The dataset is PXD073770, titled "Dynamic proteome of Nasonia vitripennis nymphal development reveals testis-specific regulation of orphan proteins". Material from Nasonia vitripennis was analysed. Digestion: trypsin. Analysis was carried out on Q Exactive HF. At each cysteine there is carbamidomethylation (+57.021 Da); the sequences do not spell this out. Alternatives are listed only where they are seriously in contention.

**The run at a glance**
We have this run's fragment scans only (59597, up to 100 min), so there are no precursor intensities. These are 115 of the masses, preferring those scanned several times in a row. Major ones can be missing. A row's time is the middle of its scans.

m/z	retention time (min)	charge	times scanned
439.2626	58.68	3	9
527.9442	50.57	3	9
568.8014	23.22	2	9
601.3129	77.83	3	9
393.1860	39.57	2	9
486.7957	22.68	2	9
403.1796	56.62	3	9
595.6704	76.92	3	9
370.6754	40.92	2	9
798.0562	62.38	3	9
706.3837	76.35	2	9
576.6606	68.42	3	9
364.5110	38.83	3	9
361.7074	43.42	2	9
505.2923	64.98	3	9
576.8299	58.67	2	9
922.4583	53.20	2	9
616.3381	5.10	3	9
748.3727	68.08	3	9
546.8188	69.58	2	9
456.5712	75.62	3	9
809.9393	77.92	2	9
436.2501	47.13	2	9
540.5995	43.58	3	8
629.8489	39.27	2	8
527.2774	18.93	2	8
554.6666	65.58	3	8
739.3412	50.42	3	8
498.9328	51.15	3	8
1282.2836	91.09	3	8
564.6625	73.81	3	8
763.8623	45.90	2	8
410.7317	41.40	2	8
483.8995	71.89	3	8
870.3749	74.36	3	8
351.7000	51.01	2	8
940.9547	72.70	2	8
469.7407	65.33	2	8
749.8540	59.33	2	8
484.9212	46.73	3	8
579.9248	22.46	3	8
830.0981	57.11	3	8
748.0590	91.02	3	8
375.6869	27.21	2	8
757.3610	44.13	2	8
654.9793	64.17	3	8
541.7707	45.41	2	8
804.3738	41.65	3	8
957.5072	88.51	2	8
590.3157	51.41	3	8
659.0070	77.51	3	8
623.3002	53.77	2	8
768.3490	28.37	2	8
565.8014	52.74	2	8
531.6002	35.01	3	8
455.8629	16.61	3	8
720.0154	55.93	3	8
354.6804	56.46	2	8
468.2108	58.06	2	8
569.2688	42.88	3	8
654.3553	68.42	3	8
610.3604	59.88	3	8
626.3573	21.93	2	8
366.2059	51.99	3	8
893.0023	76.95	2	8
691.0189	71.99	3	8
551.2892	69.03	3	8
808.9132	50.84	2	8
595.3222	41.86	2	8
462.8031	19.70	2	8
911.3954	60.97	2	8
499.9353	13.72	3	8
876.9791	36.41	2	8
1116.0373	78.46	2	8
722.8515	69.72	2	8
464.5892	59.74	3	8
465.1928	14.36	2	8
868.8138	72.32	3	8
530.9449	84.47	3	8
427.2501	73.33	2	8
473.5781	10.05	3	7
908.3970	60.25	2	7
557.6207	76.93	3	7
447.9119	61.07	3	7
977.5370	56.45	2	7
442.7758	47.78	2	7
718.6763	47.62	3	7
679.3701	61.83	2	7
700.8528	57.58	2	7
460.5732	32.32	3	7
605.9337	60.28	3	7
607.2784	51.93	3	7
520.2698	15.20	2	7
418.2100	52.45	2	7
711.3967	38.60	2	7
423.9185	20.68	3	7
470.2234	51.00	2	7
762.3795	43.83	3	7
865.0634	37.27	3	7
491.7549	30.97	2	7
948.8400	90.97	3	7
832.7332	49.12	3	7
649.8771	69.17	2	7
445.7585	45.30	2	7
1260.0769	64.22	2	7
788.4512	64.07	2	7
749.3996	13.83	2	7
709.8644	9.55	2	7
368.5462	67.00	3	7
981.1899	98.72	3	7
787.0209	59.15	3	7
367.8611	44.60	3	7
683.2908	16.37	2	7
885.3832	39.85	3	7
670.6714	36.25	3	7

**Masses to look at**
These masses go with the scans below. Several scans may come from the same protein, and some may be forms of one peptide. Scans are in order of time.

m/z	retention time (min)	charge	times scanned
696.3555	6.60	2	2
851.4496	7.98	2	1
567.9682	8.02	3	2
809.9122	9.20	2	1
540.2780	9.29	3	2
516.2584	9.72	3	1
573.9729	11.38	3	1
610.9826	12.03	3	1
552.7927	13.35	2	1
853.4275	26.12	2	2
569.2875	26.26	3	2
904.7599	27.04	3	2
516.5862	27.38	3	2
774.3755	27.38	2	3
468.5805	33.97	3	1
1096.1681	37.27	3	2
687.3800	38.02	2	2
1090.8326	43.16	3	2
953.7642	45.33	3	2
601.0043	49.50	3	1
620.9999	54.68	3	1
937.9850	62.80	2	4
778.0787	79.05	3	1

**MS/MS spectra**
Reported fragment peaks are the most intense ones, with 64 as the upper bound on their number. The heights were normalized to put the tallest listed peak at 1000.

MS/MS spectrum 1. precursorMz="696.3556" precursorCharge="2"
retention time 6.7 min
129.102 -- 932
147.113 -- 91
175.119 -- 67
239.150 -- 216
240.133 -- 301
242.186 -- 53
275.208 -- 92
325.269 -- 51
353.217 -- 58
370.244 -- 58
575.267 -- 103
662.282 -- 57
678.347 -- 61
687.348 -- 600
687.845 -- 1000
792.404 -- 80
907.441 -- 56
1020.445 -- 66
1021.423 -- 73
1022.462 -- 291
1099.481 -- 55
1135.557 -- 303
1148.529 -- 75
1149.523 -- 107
Assigned peaks:
y1-H2O 129.102
y1 147.113
b2-H2O 239.150
b2-NH3 240.133
KI internal 242.186
y2 275.208
b3-NH3 353.217
b3 370.244
precursor-H2O(2+) 687.348
precursor-NH3(2+) 687.845
y7 792.404
y8 907.441
y9 1022.462
b10-H2O 1099.481
y10 1135.557
What it could be:
1. QKIDDESTAEKK - 99%

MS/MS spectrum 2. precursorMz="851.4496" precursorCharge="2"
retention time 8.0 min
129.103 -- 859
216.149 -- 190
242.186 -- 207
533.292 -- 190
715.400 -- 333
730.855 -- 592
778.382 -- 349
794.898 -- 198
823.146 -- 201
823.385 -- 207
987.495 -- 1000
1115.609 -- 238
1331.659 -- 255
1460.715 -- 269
Assigned peaks:
y1-H2O 129.103
b2 242.186
y4 533.292
b6 715.400
y12(2+) 730.855
b13(2+) 778.382
y13(2+) 794.898
y8 987.495
y9 1115.609
y11 1331.659
y12 1460.715
What it could be:
1. IKESEKPVEEKEEK - 99%

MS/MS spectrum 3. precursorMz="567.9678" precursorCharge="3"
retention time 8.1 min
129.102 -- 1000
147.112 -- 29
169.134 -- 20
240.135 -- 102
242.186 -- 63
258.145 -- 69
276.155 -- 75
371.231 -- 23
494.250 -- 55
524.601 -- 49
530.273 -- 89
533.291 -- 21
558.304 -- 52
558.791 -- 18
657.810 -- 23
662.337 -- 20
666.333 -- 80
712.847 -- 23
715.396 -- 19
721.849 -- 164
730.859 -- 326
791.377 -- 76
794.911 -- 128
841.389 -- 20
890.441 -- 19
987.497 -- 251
The same neutral mass as scan 2, at another charge and at about the same time. Recurring here: scan 2's b2, b6, y4, y8, y12(2+) and y13(2+).
Assigned peaks:
y1-H2O 129.102
y1 147.112
b2 242.186
y2-H2O 258.145
y2 276.155
b3 371.231
y8(2+) 494.250
y13(3+) 530.273
y4 533.291
y9(2+) 558.304
y5 662.337
y11(2+) 666.333
b6 715.396
y12-H2O(2+) 721.849
y12(2+) 730.859
y6 791.377
y13(2+) 794.911
y7 890.441
y8 987.497
What it could be:
1. IKESEKPVEEKEEK - 99%

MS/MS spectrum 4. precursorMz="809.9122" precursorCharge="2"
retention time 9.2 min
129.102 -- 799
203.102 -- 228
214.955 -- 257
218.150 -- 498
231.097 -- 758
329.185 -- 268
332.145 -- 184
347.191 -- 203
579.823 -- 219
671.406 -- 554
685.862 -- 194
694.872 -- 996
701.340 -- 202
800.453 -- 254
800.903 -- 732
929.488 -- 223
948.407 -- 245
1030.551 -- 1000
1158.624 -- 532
Assigned peaks:
y1-H2O 129.102
a2 203.102
y2 218.150
b2 231.097
y3-H2O 329.185
b3 332.145
y3 347.191
y10(2+) 579.823
y6 671.406
y12-H2O(2+) 685.862
y12(2+) 694.872
b12(2+) 701.340
y7 800.453
precursor-H2O(2+) 800.903
y8 929.488
b8 948.407
y9 1030.551
y10 1158.624
What it could be:
1. TETEKTEEPVKEAK - 99%

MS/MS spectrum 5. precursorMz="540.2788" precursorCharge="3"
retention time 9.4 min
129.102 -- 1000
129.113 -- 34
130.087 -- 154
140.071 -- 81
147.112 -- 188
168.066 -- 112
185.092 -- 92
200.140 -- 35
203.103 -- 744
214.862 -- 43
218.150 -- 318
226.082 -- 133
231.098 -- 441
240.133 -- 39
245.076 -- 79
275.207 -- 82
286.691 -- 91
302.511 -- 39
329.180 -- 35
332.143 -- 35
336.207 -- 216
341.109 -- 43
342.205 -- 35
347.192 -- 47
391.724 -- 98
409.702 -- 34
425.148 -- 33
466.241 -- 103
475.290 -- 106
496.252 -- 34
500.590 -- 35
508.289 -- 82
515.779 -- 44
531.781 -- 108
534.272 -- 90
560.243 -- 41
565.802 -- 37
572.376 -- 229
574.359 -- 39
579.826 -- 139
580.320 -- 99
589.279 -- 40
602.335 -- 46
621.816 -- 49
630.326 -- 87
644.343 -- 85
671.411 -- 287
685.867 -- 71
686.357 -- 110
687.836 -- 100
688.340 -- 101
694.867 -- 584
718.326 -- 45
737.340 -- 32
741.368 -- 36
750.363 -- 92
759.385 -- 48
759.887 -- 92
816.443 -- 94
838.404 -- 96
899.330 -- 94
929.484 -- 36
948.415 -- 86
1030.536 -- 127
The same neutral mass as scan 4, at another charge and at about the same time. The peaks in common include that scan's b8, y2, y3, y6, y8, y9, y10(2+) and y12(2+).
Assigned peaks:
y1-H2O 129.102
y1-NH3 130.087
y1 147.112
y2-H2O 200.140
a2 203.103
y2 218.150
b2 231.098
y3-H2O 329.180
b3 332.143
y6(2+) 336.207
y3 347.192
y7-H2O(2+) 391.724
y4 475.290
y9(2+) 515.779
precursor-H2O(3+) 534.272
y5 574.359
y10(2+) 579.826
b5 589.279
y11(2+) 644.343
y6 671.411
y12-H2O(2+) 685.867
y12-NH3(2+) 686.357
y12(2+) 694.867
y13(2+) 759.385
y8 929.484
b8 948.415
y9 1030.536
What it could be:
1. TETEKTEEPVKEAK - 99%

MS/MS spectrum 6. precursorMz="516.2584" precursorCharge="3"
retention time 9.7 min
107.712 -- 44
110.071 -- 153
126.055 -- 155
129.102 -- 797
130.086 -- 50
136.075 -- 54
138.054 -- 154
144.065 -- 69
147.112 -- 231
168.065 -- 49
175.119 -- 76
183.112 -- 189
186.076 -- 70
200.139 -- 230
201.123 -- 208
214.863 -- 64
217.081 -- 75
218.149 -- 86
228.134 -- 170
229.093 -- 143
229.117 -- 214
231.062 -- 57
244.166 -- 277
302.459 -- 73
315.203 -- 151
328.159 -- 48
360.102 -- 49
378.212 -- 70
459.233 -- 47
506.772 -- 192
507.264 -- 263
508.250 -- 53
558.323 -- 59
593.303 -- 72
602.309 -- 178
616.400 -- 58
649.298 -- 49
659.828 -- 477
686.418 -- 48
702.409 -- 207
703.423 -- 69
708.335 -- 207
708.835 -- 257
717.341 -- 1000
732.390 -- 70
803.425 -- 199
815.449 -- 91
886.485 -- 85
Assigned peaks:
y1-H2O 129.102
y1-NH3 130.086
y1 147.112
a2 201.123
ES internal 217.081
b2 229.117
DD internal 231.062
y2 244.166
y3 315.203
DDE internal 360.102
y5 558.323
y11-H2O(2+) 593.303
y11(2+) 602.309
y12(2+) 659.828
y6 686.418
y13-H2O(2+) 708.335
y13-NH3(2+) 708.835
y13(2+) 717.341
y7 815.449
y8 886.485
What it could be:
1. IDDESTAEKKDAPK - 99%

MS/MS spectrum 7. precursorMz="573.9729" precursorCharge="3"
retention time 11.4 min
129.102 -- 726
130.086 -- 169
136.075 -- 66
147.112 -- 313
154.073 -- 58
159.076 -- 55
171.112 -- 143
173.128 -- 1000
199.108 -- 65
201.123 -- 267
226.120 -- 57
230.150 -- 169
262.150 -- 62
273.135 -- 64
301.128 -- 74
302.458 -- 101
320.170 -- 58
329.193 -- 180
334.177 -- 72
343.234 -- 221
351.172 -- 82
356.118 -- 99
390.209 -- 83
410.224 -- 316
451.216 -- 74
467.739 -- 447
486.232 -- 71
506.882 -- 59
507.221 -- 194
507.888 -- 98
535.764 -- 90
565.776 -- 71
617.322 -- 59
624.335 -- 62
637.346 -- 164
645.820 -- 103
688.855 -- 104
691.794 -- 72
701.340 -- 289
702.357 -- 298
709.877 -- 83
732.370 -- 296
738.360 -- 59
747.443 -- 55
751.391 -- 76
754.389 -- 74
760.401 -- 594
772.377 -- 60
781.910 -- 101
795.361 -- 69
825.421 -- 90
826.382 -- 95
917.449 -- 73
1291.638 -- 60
Assigned peaks:
y1-H2O 129.102
y1-NH3 130.086
y1 147.112
a2 173.128
b2 201.123
y3 343.234
y11(2+) 645.820
y6 702.357
y12(2+) 709.877
y13-H2O(2+) 751.391
y13(2+) 760.401
What it could be:
1. TVTKTETEKTEEPVK - 90%

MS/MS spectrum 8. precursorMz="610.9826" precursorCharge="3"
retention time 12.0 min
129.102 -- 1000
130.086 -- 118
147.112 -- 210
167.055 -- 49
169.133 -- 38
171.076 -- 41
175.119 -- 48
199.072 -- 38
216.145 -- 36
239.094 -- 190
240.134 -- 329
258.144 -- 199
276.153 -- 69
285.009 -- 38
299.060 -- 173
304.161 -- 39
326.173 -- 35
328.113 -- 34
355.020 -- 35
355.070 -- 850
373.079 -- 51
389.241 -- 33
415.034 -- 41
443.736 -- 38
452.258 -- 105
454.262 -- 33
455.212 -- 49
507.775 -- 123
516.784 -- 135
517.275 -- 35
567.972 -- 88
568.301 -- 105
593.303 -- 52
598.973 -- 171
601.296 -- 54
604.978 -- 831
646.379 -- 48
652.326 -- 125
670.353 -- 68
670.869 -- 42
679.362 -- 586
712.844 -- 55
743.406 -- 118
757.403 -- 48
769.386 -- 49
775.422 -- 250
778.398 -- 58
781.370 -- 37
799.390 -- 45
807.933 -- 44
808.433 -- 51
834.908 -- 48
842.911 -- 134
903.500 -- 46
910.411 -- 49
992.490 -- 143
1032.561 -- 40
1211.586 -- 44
Assigned peaks:
y1-H2O 129.102
y1-NH3 130.086
y1 147.112
b2-H2O 199.072
y2-H2O 258.144
y2 276.153
PVE internal 326.173
b3-H2O 328.113
y3 389.241
y7(2+) 452.258
PVEE internal 455.212
y8-H2O(2+) 507.775
y8(2+) 516.784
y14(3+) 567.972
y14(3+) iso1 568.301
precursor-H2O(3+) 604.978
y5 646.379
b6-H2O 652.326
b6 670.353
y11(2+) 679.362
b12-H2O(2+) 712.844
y12(2+) 743.406
y6-H2O 757.403
b13-H2O(2+) 769.386
y6 775.422
b13(2+) 778.398
b7-H2O 781.370
b7 799.390
y13(2+) 807.933
y13(2+) iso1 808.433
b14(2+) 842.911
y7 903.500
b8-H2O 910.411
y8 1032.561
What it could be:
1. ESEKPVEEKEEKIEK - 99%

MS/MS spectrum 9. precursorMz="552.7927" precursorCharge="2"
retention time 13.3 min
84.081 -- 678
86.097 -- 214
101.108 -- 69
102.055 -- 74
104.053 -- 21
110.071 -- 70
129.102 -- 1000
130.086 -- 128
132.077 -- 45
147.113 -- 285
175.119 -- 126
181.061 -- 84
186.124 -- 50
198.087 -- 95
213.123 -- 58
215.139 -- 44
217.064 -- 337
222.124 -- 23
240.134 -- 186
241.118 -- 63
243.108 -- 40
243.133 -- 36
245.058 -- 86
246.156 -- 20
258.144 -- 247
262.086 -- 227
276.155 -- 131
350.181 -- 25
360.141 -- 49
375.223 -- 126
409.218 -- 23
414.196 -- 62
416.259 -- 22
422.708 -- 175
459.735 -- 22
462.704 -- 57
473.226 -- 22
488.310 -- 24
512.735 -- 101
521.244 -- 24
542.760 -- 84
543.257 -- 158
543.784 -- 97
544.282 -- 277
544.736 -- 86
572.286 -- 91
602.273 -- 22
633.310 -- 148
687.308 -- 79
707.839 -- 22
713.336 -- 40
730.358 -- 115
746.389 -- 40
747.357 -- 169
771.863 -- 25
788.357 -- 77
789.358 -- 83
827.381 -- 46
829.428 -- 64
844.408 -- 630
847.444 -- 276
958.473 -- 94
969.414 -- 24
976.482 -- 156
Assigned peaks:
imm. K-NH3 84.081
imm. L/I 86.097
a1 101.108
imm. E 102.055
y1-H2O 129.102
y1-NH3 130.086
y1 147.113
b2-H2O 240.134
b2-NH3 241.118
b2 258.144
y2 276.155
ETE internal 360.141
y3 375.223
TEEI internal 473.226
y4 488.310
precursor-H2O(2+) 543.784
precursor-NH3(2+) 544.282
b6-NH3 713.336
b6 730.358
y6 746.389
b7 829.428
y7 847.444
b8 958.473
y8 976.482
What it could be:
1. KETEEIVEK - 99%
Likely also present: EGKTDYYAR/2 at m/z 551.76, with y1 175.119, y2 246.156, y3 409.218, y4 572.286, y5 687.308, y6 788.357

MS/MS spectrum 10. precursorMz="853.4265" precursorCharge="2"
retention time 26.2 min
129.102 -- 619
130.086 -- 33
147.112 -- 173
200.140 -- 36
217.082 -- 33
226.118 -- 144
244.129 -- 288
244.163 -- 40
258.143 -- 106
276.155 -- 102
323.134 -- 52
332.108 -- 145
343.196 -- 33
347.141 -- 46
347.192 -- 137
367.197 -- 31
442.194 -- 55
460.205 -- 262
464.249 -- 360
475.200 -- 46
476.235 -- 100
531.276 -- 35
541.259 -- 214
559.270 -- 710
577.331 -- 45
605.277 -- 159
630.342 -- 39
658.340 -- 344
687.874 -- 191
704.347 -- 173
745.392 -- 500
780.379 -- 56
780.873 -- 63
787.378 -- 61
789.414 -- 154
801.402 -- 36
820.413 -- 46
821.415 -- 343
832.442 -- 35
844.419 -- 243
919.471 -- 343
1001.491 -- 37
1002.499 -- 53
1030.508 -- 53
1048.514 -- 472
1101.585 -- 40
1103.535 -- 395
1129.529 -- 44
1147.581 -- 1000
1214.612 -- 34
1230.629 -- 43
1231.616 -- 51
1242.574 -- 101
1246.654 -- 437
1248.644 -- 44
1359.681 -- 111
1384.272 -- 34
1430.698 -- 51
Assigned peaks:
y1-H2O 129.102
y1-NH3 130.086
y1 147.112
b2 217.082
DK internal 244.129
y2-H2O 258.143
y2 276.155
b3 332.108
DKV internal 343.196
y3 347.192
b4-H2O 442.194
b4 460.205
y4 476.235
a5 531.276
b5-H2O 541.259
b5 559.270
y5 605.277
a6 630.342
b6 658.340
y12(2+) 687.874
y6 704.347
y13(2+) 745.392
b14(2+) 780.379
b7 787.378
y7 832.442
precursor-H2O(2+) 844.419
y8 919.471
b9 1002.499
y9-H2O 1030.508
y9 1048.514
b10 1101.585
y10 1147.581
b11 1230.629
y11 1246.654
b12 1359.681
b13 1430.698
What it could be:
1. TDDKVVESKVEEAEK - 99%

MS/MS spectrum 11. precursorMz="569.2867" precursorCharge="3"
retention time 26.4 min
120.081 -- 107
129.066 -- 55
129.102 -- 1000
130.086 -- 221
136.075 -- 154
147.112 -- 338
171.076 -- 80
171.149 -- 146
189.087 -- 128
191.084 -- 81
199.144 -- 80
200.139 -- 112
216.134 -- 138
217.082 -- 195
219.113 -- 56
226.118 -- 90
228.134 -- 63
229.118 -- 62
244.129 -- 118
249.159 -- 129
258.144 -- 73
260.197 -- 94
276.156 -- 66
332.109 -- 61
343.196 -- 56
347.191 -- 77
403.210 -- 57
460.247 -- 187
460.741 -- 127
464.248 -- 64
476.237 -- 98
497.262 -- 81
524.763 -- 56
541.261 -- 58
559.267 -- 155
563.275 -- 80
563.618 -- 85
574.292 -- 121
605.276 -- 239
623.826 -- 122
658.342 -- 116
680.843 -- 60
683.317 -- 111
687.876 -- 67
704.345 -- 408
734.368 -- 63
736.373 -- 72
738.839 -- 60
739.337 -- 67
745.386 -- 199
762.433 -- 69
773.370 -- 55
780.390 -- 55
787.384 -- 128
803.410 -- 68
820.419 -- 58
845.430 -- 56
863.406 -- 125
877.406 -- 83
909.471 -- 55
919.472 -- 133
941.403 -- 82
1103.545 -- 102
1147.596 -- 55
The same neutral mass as scan 10, at another charge and at about the same time. Shared peaks include scan 10's y3, y4, y5, y6, y8, y10, y12(2+) and y13(2+).
Assigned peaks:
y1-H2O 129.102
y1-NH3 130.086
y1 147.112
VV-CO internal 171.149
a2 189.087
VV internal 199.144
SK internal 216.134
b2 217.082
VE internal 229.118
DK internal 244.129
y2-H2O 258.144
y2 276.156
b3 332.109
DKV internal 343.196
y3 347.191
y8(2+) 460.247
y4 476.237
y13(3+) 497.262
y9(2+) 524.763
b5-H2O 541.261
b5 559.267
precursor-H2O(3+) 563.275
precursor-NH3(3+) 563.618
y10(2+) 574.292
y5 605.276
y11(2+) 623.826
b6 658.342
y12(2+) 687.876
y6 704.345
y13-H2O(2+) 736.373
y13(2+) 745.386
b14(2+) 780.390
b7 787.384
y8 919.472
y10 1147.596
What it could be:
1. TDDKVVESKVEEAEK - 99%

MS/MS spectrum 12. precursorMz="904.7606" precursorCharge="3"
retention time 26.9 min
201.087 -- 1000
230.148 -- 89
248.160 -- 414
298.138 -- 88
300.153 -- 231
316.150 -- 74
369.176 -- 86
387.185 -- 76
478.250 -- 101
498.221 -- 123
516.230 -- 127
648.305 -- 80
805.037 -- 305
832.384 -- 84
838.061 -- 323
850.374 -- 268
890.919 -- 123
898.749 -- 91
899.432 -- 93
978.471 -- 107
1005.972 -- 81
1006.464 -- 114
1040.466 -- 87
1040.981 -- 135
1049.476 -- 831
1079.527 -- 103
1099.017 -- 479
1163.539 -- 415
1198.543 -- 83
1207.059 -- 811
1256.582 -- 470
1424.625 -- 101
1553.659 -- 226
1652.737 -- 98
Assigned peaks:
b2 201.087
y2-H2O 230.148
y2 248.160
EVS-H2O internal 298.138
b3 300.153
EVS internal 316.150
b4-H2O 369.176
b4 387.185
y4 478.250
b5-H2O 498.221
b5 516.230
y11(2+) 648.305
y21(3+) 805.037
y7-H2O 832.384
y22(3+) 838.061
y7 850.374
y15(2+) 890.919
precursor-H2O(3+) 898.749
y8 978.471
y17(2+) 1005.972
y18-H2O(2+) 1040.466
y18-NH3(2+) 1040.981
y18(2+) 1049.476
y9 1079.527
y19(2+) 1099.017
y20(2+) 1163.539
y21-NH3(2+) 1198.543
y21(2+) 1207.059
y22(2+) 1256.582
y12 1424.625
y13 1553.659
y14 1652.737
What it could be:
1. AEVSEVSETKVEESETKNEETETK - 99%

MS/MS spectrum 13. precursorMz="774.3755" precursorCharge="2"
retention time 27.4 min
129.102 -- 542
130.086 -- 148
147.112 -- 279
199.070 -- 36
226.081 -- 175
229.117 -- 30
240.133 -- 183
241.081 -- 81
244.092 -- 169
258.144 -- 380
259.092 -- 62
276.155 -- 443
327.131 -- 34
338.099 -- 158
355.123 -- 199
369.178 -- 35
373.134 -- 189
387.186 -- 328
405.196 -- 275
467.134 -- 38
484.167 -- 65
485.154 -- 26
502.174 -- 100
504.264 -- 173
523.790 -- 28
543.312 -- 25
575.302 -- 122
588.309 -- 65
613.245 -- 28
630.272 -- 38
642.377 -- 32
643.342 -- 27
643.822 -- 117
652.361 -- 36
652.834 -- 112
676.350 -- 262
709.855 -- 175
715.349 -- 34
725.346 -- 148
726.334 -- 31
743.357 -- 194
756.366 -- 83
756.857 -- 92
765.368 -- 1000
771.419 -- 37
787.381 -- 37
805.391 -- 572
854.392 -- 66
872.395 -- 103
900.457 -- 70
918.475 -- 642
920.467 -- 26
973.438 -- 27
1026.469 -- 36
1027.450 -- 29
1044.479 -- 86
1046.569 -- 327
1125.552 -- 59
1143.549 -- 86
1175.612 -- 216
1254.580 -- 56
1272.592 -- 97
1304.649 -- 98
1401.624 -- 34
Assigned peaks:
y1-H2O 129.102
y1-NH3 130.086
y1 147.112
b2-H2O 226.081
VE internal 229.117
EE-H2O internal 241.081
b2 244.092
y2-H2O 258.144
EE internal 259.092
y2 276.155
b3-H2O 355.123
b3 373.134
y3-H2O 387.186
y3 405.196
b4-H2O 484.167
b4-NH3 485.154
b4 502.174
y4 504.264
y9(2+) 523.790
y5 575.302
y10(2+) 588.309
b5-NH3 613.245
b5 630.272
y11-H2O(2+) 643.822
y11(2+) 652.834
y6 676.350
y12(2+) 709.855
b6-H2O 725.346
b6-NH3 726.334
b6 743.357
precursor-H2O(2+) 765.368
y7-H2O 787.381
y7 805.391
b7-H2O 854.392
b7 872.395
y8-H2O 900.457
y8 918.475
b8 973.438
b9-H2O 1026.469
b9-NH3 1027.450
b9 1044.479
y9 1046.569
b10 1143.549
y10 1175.612
b11-H2O 1254.580
b11 1272.592
y11 1304.649
b12 1401.624
What it could be:
1. ENEEKIETAVEEK - 99%

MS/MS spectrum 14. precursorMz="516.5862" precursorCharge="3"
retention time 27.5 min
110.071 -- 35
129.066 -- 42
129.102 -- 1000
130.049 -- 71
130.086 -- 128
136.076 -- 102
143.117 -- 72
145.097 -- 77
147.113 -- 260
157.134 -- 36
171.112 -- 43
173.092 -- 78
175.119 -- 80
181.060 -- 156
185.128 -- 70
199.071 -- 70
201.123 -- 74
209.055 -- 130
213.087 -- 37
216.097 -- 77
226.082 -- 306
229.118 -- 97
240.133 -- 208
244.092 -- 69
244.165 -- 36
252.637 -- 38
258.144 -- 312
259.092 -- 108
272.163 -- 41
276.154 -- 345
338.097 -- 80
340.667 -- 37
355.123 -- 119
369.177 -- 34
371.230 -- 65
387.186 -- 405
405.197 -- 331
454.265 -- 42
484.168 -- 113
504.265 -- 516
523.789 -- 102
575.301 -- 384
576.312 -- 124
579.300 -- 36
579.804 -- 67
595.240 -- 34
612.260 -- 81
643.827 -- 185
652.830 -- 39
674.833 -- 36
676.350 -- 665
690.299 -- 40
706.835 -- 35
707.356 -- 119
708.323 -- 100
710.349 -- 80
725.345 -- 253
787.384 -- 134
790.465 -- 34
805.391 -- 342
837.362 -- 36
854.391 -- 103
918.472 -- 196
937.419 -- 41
Same neutral mass as scan 13, at another charge and at about the same time. Shared peaks include scan 13's y3, y4, y5, y6, y7, y8, y9(2+) and y11(2+).
Assigned peaks:
y1-H2O 129.102
y1-NH3 130.086
AV-CO internal 143.117
TA-CO internal 145.097
y1 147.113
AV internal 171.112
TA internal 173.092
VE-CO internal 201.123
a2 216.097
b2-H2O 226.082
VE internal 229.118
b2 244.092
y4(2+) 252.637
y2-H2O 258.144
EE internal 259.092
y2 276.154
b3-H2O 355.123
EKI internal 371.230
y3-H2O 387.186
y3 405.197
b4-H2O 484.168
y4 504.265
y9(2+) 523.789
y5 575.301
y10-H2O(2+) 579.300
b5-H2O 612.260
y11-H2O(2+) 643.827
y11(2+) 652.830
y6 676.350
b6-H2O 725.345
y7-H2O 787.384
y7 805.391
b7-H2O 854.391
y8 918.472
What it could be:
1. ENEEKIETAVEEK - 99%

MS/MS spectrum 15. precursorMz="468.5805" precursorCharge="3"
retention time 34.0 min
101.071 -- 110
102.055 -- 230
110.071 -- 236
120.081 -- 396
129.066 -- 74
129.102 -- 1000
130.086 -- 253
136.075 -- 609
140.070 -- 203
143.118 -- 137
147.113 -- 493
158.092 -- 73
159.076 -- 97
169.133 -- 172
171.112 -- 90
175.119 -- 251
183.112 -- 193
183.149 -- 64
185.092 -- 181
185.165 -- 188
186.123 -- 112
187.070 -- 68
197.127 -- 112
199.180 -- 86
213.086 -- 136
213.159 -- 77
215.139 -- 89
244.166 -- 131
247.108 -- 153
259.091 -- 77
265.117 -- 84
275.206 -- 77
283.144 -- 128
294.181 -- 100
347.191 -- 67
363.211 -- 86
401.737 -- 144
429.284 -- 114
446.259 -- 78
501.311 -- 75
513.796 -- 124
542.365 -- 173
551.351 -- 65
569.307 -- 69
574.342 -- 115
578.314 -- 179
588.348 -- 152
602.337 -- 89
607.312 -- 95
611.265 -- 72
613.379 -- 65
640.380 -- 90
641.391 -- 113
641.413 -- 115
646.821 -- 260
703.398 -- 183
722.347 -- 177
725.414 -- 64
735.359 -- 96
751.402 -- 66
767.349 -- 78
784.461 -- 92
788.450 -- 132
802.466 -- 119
Assigned peaks:
a1 102.055
y1-H2O 129.102
y1-NH3 130.086
y1 147.113
b2-H2O 213.086
y3 347.191
y7(2+) 401.737
y4 446.259
y9-H2O(2+) 513.796
y10-H2O(2+) 578.314
y6 703.398
y7-H2O 784.461
y7 802.466
What it could be:
1. ETEEIVEKVAEK - 90%

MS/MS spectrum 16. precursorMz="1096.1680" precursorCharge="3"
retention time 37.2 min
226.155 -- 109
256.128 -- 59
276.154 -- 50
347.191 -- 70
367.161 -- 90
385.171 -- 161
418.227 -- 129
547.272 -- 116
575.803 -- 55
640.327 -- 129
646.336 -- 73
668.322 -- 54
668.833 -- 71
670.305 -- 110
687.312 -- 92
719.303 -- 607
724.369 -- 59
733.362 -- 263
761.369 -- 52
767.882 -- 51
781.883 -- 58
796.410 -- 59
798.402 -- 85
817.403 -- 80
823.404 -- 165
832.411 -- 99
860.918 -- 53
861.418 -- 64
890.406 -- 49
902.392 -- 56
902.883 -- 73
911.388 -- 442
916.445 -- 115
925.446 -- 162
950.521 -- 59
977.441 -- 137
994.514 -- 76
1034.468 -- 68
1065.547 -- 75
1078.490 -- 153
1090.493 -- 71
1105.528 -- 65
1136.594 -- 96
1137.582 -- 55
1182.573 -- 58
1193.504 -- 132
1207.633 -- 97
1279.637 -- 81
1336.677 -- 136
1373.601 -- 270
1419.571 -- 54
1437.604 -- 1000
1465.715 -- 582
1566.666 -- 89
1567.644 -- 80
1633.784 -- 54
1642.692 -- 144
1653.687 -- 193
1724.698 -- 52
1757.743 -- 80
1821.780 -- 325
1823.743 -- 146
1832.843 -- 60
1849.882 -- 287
Assigned peaks:
PK internal 226.155
a3 256.128
y2 276.154
y3 347.191
EPAS internal 385.171
y4 418.227
y5 547.272
y6 646.336
b13(2+) 668.833
b6 670.305
y13(2+) 719.303
b14-H2O(2+) 724.369
b14(2+) 733.362
y7 761.369
b15(2+) 781.883
b7 798.402
b16(2+) 817.403
b17(2+) 860.918
b17(2+) iso1 861.418
y8 890.406
y17-H2O(2+) 902.392
y17-NH3(2+) 902.883
y17(2+) 911.388
b18-H2O(2+) 916.445
b18(2+) 925.446
y9 977.441
b9 994.514
b10 1065.547
y10 1078.490
precursor-NH3(3+) 1090.493
b11 1136.594
y11 1193.504
b12 1207.633
b13 1336.677
y26(2+) 1373.601
y13-H2O 1419.571
y13 1437.604
b14 1465.715
y14 1566.666
b16 1633.784
y15 1653.687
y16 1724.698
y17 1821.780
b18-NH3 1832.843
b18 1849.882
What it could be:
1. DAPKEEKPVAAAEEPASEPM[Oxidation]DTSEDVEAAEK - 99%

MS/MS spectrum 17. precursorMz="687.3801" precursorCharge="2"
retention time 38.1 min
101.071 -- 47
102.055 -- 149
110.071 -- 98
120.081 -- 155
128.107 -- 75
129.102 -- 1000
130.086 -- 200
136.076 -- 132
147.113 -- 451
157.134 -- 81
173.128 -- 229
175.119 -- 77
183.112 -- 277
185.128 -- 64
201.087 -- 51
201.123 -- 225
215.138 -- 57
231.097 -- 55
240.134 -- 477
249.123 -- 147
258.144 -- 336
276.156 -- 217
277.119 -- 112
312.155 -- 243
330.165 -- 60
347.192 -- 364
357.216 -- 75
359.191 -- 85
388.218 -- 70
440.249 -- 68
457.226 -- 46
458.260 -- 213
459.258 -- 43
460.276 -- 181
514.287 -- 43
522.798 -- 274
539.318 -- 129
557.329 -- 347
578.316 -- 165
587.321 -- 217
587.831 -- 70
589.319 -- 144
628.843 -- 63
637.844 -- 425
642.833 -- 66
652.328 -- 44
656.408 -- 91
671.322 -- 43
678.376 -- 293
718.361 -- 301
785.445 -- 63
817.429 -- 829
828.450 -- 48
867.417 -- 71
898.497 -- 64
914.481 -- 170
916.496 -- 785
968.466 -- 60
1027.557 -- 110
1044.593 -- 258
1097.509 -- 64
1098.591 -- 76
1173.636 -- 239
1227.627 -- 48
Assigned peaks:
imm. E 102.055
y1-H2O 129.102
y1-NH3 130.086
y1 147.113
IA-CO internal 157.134
a2 173.128
b2-H2O 183.112
IA internal 185.128
AE internal 201.087
b2 201.123
TE internal 231.097
y2-H2O 258.144
y2 276.156
b3-H2O 312.155
b3 330.165
y3 347.192
TEK internal 359.191
b4-H2O 440.249
VVEE internal 457.226
b4 458.260
y4 460.276
b9(2+) 514.287
y9(2+) 522.798
b5-H2O 539.318
b5 557.329
y10-H2O(2+) 578.316
y10(2+) 587.321
y5 589.319
y11-H2O(2+) 628.843
y11(2+) 637.844
precursor-H2O(2+) 678.376
y6 718.361
b7 785.445
y7 817.429
b8 914.481
y8 916.496
b9 1027.557
y9 1044.593
y10 1173.636
What it could be:
1. VTEKVVEEIAEK - 99%

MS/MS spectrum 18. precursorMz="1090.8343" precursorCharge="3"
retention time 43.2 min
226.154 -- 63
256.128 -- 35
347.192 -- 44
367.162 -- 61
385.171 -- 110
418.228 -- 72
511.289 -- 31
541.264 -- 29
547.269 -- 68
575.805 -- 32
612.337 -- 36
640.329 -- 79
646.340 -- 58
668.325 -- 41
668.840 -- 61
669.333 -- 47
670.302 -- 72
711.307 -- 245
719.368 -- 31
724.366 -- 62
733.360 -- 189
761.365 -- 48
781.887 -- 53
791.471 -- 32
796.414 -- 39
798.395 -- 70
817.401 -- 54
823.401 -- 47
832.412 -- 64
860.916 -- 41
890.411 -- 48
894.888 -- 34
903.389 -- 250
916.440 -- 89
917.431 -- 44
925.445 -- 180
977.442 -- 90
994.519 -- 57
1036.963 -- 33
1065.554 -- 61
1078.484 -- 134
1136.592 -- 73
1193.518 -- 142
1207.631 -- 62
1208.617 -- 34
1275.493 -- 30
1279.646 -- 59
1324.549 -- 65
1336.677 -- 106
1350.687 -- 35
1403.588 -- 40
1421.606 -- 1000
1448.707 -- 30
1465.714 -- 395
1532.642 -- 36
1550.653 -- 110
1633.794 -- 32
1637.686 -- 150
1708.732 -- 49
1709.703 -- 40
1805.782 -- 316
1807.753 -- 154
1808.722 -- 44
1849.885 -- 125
Compared with scan 16, this peptide measures about 16.00 Da lighter. Recurring here: that scan's y4, y5, y6, y7, y8, y9, y10 and y11. Shifted by that mass, divided by the ion's charge: that scan's y13 to 1421.606, y13(2+) to 711.307, y14 to 1550.653, y15 to 1637.686, y16 to 1708.732.
Assigned peaks:
PK internal 226.154
a3 256.128
y3 347.192
EPAS internal 385.171
y4 418.228
b5 541.264
y5 547.269
PKEEK internal 612.337
y6 646.340
b13(2+) 668.840
b6 670.302
y13(2+) 711.307
b14(2+) 733.360
y7 761.365
b15(2+) 781.887
b7 798.395
b16(2+) 817.401
b17(2+) 860.916
y8 890.411
y17-NH3(2+) 894.888
y17(2+) 903.389
b18-H2O(2+) 916.440
b18(2+) 925.445
y9 977.442
b9 994.519
b10 1065.554
y10 1078.484
b11 1136.592
y11 1193.518
b12 1207.631
y12 1324.549
b13 1336.677
y13-H2O 1403.588
y13 1421.606
b14-NH3 1448.707
b14 1465.714
y14-H2O 1532.642
y14 1550.653
b16 1633.794
y15 1637.686
y16 1708.732
y17 1805.782
b18 1849.885
What it could be:
1. DAPKEEKPVAAAEEPASEPMDTSEDVEAAEK - 99%

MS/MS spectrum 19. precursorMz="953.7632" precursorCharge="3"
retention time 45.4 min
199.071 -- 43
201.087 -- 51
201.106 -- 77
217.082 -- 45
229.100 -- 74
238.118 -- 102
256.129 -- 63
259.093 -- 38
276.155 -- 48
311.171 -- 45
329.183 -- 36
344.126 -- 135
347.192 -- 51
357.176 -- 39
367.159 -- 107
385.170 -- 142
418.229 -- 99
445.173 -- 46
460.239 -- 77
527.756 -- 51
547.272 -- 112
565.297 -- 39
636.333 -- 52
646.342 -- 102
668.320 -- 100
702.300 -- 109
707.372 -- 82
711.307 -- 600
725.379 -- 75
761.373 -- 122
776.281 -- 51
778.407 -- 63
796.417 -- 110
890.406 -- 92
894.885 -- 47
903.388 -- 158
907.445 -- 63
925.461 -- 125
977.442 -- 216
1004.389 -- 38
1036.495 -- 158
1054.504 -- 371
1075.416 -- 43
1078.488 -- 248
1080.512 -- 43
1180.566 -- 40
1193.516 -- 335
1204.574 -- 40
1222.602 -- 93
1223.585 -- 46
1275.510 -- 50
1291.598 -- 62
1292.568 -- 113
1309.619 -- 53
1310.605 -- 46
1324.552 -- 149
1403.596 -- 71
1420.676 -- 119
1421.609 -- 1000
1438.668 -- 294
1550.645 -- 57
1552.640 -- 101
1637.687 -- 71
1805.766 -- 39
Compared with scan 18, this peptide measures about 411.21 Da lighter. Recurring here: that scan's y11, y12, y13, y13(2+), y14, y15, y17 and y17(2+). Moved by the same mass: scan 18's b6 to 259.093 (b2 here), b11 to 725.379 (b7 here), b12 to 796.417 (b8 here), b13 to 925.461 (b9 here), b14 to 1054.504 (b10 here).
Assigned peaks:
SE-H2O internal 199.071
AE internal 201.087
y4-NH3(2+) 201.106
SE internal 217.082
PM internal 229.100
PAS-H2O internal 238.118
PAS internal 256.129
b2 259.093
y2 276.155
y3-H2O 329.183
PMD internal 344.126
y3 347.192
EPAS internal 385.170
y4 418.229
SEPM internal 445.173
b10(2+) 527.756
y5 547.272
b5-H2O 565.297
b6-H2O 636.333
y6 646.342
y13-H2O(2+) 702.300
b7-H2O 707.372
y13(2+) 711.307
b7 725.379
y7 761.373
b8-H2O 778.407
b8 796.417
y8 890.406
y17-NH3(2+) 894.885
y17(2+) 903.388
b9-H2O 907.445
b9 925.461
y9 977.442
b10-H2O 1036.495
b10 1054.504
y10 1078.488
y11 1193.516
b12-H2O 1204.574
b12 1222.602
b25(2+) 1292.568
b13 1309.619
y12 1324.552
y13-H2O 1403.596
y13 1421.609
b14 1438.668
y14 1550.645
y15 1637.687
y17 1805.766
What it could be:
1. EEKPVAAAEEPASEPMDTSEDVEAAEK - 99%

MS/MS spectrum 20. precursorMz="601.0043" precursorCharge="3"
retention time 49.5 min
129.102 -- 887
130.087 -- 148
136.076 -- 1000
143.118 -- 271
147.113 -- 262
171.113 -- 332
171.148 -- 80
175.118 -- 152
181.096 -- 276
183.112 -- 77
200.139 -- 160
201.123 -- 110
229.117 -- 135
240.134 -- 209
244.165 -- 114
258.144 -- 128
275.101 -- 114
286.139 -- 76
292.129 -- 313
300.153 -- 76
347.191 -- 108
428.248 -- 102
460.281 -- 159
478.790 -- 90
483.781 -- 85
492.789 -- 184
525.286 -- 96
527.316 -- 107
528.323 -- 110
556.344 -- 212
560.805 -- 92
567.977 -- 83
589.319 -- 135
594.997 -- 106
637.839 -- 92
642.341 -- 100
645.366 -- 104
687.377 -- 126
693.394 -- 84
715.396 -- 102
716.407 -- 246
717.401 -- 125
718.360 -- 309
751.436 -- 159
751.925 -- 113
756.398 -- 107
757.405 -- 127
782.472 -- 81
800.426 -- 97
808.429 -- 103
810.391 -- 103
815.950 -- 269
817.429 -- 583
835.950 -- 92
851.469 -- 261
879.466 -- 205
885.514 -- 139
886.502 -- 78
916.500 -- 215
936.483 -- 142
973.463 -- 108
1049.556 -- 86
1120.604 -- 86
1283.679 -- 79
Compared with scan 17, the neutral mass is about 427.25 Da heavier. Recurring here: that scan's y1, y3, y4, y5, y6, y7, y8 and y11(2+). Shifted by that mass: that scan's b3 to 757.405 (b7 here), b4 to 885.514 (b8 here).
Assigned peaks:
y1-H2O 129.102
y1-NH3 130.087
a2 143.118
y1 147.113
b2 171.113
VT-H2O internal 183.112
VT internal 201.123
VE internal 229.117
y2-H2O 258.144
b3 300.153
y3 347.191
b4 428.248
y4 460.281
b9-H2O(2+) 483.781
b9(2+) 492.789
b5 527.316
y15(3+) 567.977
y5 589.319
precursor-H2O(3+) 594.997
y11(2+) 637.839
y12(2+) 687.377
y6 718.360
y13(2+) 751.436
b7 757.405
y14(2+) 815.950
y7 817.429
y15(2+) 851.469
b8 885.514
y8 916.500
What it could be:
1. VAEKVTEKVVEEIAEK - 99%
Likely also present: KADVILAAHYASQAALR/3 at m/z 600.01, with y1 175.118, b2 200.139, y6 645.366, y7 716.407, b8 782.472, y8 879.466

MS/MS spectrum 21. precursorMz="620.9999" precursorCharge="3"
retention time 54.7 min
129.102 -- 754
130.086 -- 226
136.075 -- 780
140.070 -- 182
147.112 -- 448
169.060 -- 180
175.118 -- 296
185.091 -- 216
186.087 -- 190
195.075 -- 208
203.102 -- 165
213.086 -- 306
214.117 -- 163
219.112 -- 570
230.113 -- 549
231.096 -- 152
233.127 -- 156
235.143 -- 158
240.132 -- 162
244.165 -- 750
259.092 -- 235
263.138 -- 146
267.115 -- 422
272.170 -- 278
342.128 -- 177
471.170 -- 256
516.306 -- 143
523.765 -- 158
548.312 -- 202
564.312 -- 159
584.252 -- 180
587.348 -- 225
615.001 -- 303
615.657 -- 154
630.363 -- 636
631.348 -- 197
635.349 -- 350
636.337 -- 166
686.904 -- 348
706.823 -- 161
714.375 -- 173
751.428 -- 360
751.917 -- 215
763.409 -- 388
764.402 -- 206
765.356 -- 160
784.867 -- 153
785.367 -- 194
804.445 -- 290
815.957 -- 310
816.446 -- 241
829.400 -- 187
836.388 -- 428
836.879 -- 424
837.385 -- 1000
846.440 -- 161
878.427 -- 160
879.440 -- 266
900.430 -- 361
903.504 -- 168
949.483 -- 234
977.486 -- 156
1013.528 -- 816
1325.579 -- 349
Relative to scan 15, the neutral mass is about 457.26 Da heavier. Recurring here: scan 15's y1. Moved by the same mass, divided by the ion's charge: that scan's y3 to 804.445 (y7 here), y4 to 903.504 (y8 here), y7(2+) to 630.363 (y11(2+) here).
Assigned peaks:
y1-H2O 129.102
y1-NH3 130.086
y1 147.112
a2 203.102
b2-H2O 213.086
b2 231.096
b3-H2O 342.128
b4-H2O 471.170
y9(2+) 516.306
b5-H2O 584.252
precursor-H2O(3+) 615.001
y11(2+) 630.363
y12(2+) 686.904
y13(2+) 751.428
y7 804.445
y8 903.504
What it could be:
1. ETEEIVEKVAEKVTEK - 99%

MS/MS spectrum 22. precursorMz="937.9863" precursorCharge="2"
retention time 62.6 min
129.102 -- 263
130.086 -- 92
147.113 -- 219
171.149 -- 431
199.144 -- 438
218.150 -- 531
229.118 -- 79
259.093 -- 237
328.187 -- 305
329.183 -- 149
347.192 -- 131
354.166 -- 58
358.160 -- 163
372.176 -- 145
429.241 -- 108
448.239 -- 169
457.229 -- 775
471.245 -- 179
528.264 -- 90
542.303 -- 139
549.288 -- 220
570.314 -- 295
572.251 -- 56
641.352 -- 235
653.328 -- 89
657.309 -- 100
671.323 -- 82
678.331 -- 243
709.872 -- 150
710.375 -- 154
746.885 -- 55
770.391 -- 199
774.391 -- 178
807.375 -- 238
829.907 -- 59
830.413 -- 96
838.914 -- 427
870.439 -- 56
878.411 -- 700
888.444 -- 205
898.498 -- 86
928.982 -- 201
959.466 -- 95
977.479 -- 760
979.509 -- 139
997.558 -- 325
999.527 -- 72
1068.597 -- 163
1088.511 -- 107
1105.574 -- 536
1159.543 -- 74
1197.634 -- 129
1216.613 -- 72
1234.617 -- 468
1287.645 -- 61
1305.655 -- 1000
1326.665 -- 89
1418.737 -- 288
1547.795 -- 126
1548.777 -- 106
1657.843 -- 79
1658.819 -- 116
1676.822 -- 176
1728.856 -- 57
Assigned peaks:
y1-H2O 129.102
y1-NH3 130.086
y1 147.113
a2 171.149
b2 199.144
y2 218.150
VE internal 229.118
EE internal 259.093
b3 328.187
y3-H2O 329.183
y3 347.192
EEI-H2O internal 354.166
VEE internal 358.160
EEI internal 372.176
y4 448.239
b4 457.229
VEEI internal 471.245
y5 549.288
b5 570.314
b6 641.352
y12(2+) 653.328
y6 678.331
y13(2+) 709.872
y13(2+) iso1 710.375
b7 770.391
y14(2+) 774.391
y7 807.375
y15-H2O(2+) 829.907
y15-H2O(2+) iso1 830.413
y15(2+) 838.914
y8 878.411
y16(2+) 888.444
precursor-H2O(2+) 928.982
y9-H2O 959.466
y9 977.479
b9 997.558
b10 1068.597
y10 1105.574
b11 1197.634
y11-H2O 1216.613
y11 1234.617
y12-H2O 1287.645
y12 1305.655
y13 1418.737
y15-H2O 1658.819
y15 1676.822
b16 1728.856
What it could be:
1. VVEEIAEKVAEETTEAK - 99%

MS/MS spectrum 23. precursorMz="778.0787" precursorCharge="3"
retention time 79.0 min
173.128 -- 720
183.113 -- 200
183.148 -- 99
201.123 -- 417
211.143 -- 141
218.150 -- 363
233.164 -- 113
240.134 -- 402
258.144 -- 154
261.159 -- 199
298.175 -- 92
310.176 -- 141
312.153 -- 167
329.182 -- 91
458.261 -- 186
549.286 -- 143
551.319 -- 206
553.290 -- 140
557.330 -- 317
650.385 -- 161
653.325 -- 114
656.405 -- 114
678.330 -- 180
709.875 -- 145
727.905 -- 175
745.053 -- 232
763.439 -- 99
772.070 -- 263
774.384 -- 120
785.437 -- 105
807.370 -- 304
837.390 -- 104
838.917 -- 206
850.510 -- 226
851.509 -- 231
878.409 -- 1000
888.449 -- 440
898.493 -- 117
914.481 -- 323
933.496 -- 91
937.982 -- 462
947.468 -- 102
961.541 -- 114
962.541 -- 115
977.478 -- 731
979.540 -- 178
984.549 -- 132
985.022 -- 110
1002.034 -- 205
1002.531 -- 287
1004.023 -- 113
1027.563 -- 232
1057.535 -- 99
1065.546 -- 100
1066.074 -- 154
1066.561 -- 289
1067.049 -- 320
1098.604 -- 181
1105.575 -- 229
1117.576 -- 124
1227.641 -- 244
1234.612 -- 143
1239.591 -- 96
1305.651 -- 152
Compared with scan 22, this peptide measures about 457.26 Da heavier. The peaks in common include that scan's y10, y11, y12, y12(2+), y13(2+), y14(2+), y15(2+) and y16(2+). Shifted by that mass: that scan's b2 to 656.405 (b6 here), b3 to 785.437 (b7 here), b4 to 914.481 (b8 here), b5 to 1027.563 (b9 here), b6 to 1098.604 (b10 here).
Assigned peaks:
a2 173.128
b2-H2O 183.113
b2 201.123
y2 218.150
EK-H2O internal 240.134
EK internal 258.144
b3-H2O 312.153
y3-H2O 329.182
b4 458.261
y5 549.286
y10(2+) 553.290
b5 557.330
y12(2+) 653.325
b6 656.405
y6 678.330
y13(2+) 709.875
b13(2+) 727.905
y20(3+) 745.053
b14(2+) 763.439
precursor-H2O(3+) 772.070
y14(2+) 774.384
b7 785.437
y7 807.370
y15(2+) 838.917
y8 878.409
y16(2+) 888.449
b8 914.481
y17(2+) 937.982
y9 977.478
y18(2+) 1002.034
y18(2+) iso1 1002.531
b9 1027.563
y19-H2O(2+) 1057.535
y19(2+) 1066.561
b10 1098.604
y10 1105.575
b11 1227.641
y11 1234.612
y12 1305.651
What it could be:
1. VTEKVVEEIAEKVAEETTEAK - 99%

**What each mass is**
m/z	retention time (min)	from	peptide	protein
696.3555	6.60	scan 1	QKIDDESTAEKK	Enolase-phosphatase E1 (A0A7M7Q3N3)
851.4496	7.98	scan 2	IKESEKPVEEKEEK	Enolase-phosphatase E1 (A0A7M7Q3N3)
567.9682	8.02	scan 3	IKESEKPVEEKEEK	Enolase-phosphatase E1 (A0A7M7Q3N3)
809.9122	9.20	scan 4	TETEKTEEPVKEAK	Enolase-phosphatase E1 (A0A7M7Q3N3)
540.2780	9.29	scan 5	TETEKTEEPVKEAK	Enolase-phosphatase E1 (A0A7M7Q3N3)
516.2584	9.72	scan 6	IDDESTAEKKDAPK	Enolase-phosphatase E1 (A0A7M7Q3N3)
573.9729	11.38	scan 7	TVTKTETEKTEEPVK	Enolase-phosphatase E1 (A0A7M7Q3N3)
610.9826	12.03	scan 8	ESEKPVEEKEEKIEK	Enolase-phosphatase E1 (A0A7M7Q3N3)
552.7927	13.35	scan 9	KETEEIVEK	Enolase-phosphatase E1 (A0A7M7Q3N3)
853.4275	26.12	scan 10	TDDKVVESKVEEAEK	Enolase-phosphatase E1 (A0A7M7Q3N3)
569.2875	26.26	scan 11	TDDKVVESKVEEAEK	Enolase-phosphatase E1 (A0A7M7Q3N3)
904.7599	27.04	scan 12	AEVSEVSETKVEESETKNEETETK	Enolase-phosphatase E1 (A0A7M7Q3N3)
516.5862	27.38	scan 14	ENEEKIETAVEEK	Enolase-phosphatase E1 (A0A7M7Q3N3)
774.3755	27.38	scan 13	ENEEKIETAVEEK	Enolase-phosphatase E1 (A0A7M7Q3N3)
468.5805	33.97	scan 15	ETEEIVEKVAEK	Enolase-phosphatase E1 (A0A7M7Q3N3)
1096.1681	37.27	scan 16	DAPKEEKPVAAAEEPASEPM[Oxidation]DTSEDVEAAEK	Enolase-phosphatase E1 (A0A7M7Q3N3)
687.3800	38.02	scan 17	VTEKVVEEIAEK	Enolase-phosphatase E1 (A0A7M7Q3N3)
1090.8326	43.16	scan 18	DAPKEEKPVAAAEEPASEPMDTSEDVEAAEK	Enolase-phosphatase E1 (A0A7M7Q3N3)
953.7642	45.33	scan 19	EEKPVAAAEEPASEPMDTSEDVEAAEK	Enolase-phosphatase E1 (A0A7M7Q3N3)
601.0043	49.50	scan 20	VAEKVTEKVVEEIAEK	Enolase-phosphatase E1 (A0A7M7Q3N3)
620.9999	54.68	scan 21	ETEEIVEKVAEKVTEK	Enolase-phosphatase E1 (A0A7M7Q3N3)
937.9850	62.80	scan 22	VVEEIAEKVAEETTEAK	Enolase-phosphatase E1 (A0A7M7Q3N3)
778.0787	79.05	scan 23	VTEKVVEEIAEKVAEETTEAK	Enolase-phosphatase E1 (A0A7M7Q3N3)

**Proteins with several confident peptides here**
- Scans 1, 2, 3, 4, 5, 6, 7, 8, 9, 10, 11, 12, 13, 14, 15, 16, 17, 18, 19, 20, 21, 22 and 23: 18 peptides of Enolase-phosphatase E1 (A0A7M7Q3N3). These scans cover residues 264-306, 312-343, 358-388, 391-414 and 444-477 of its 639 residues.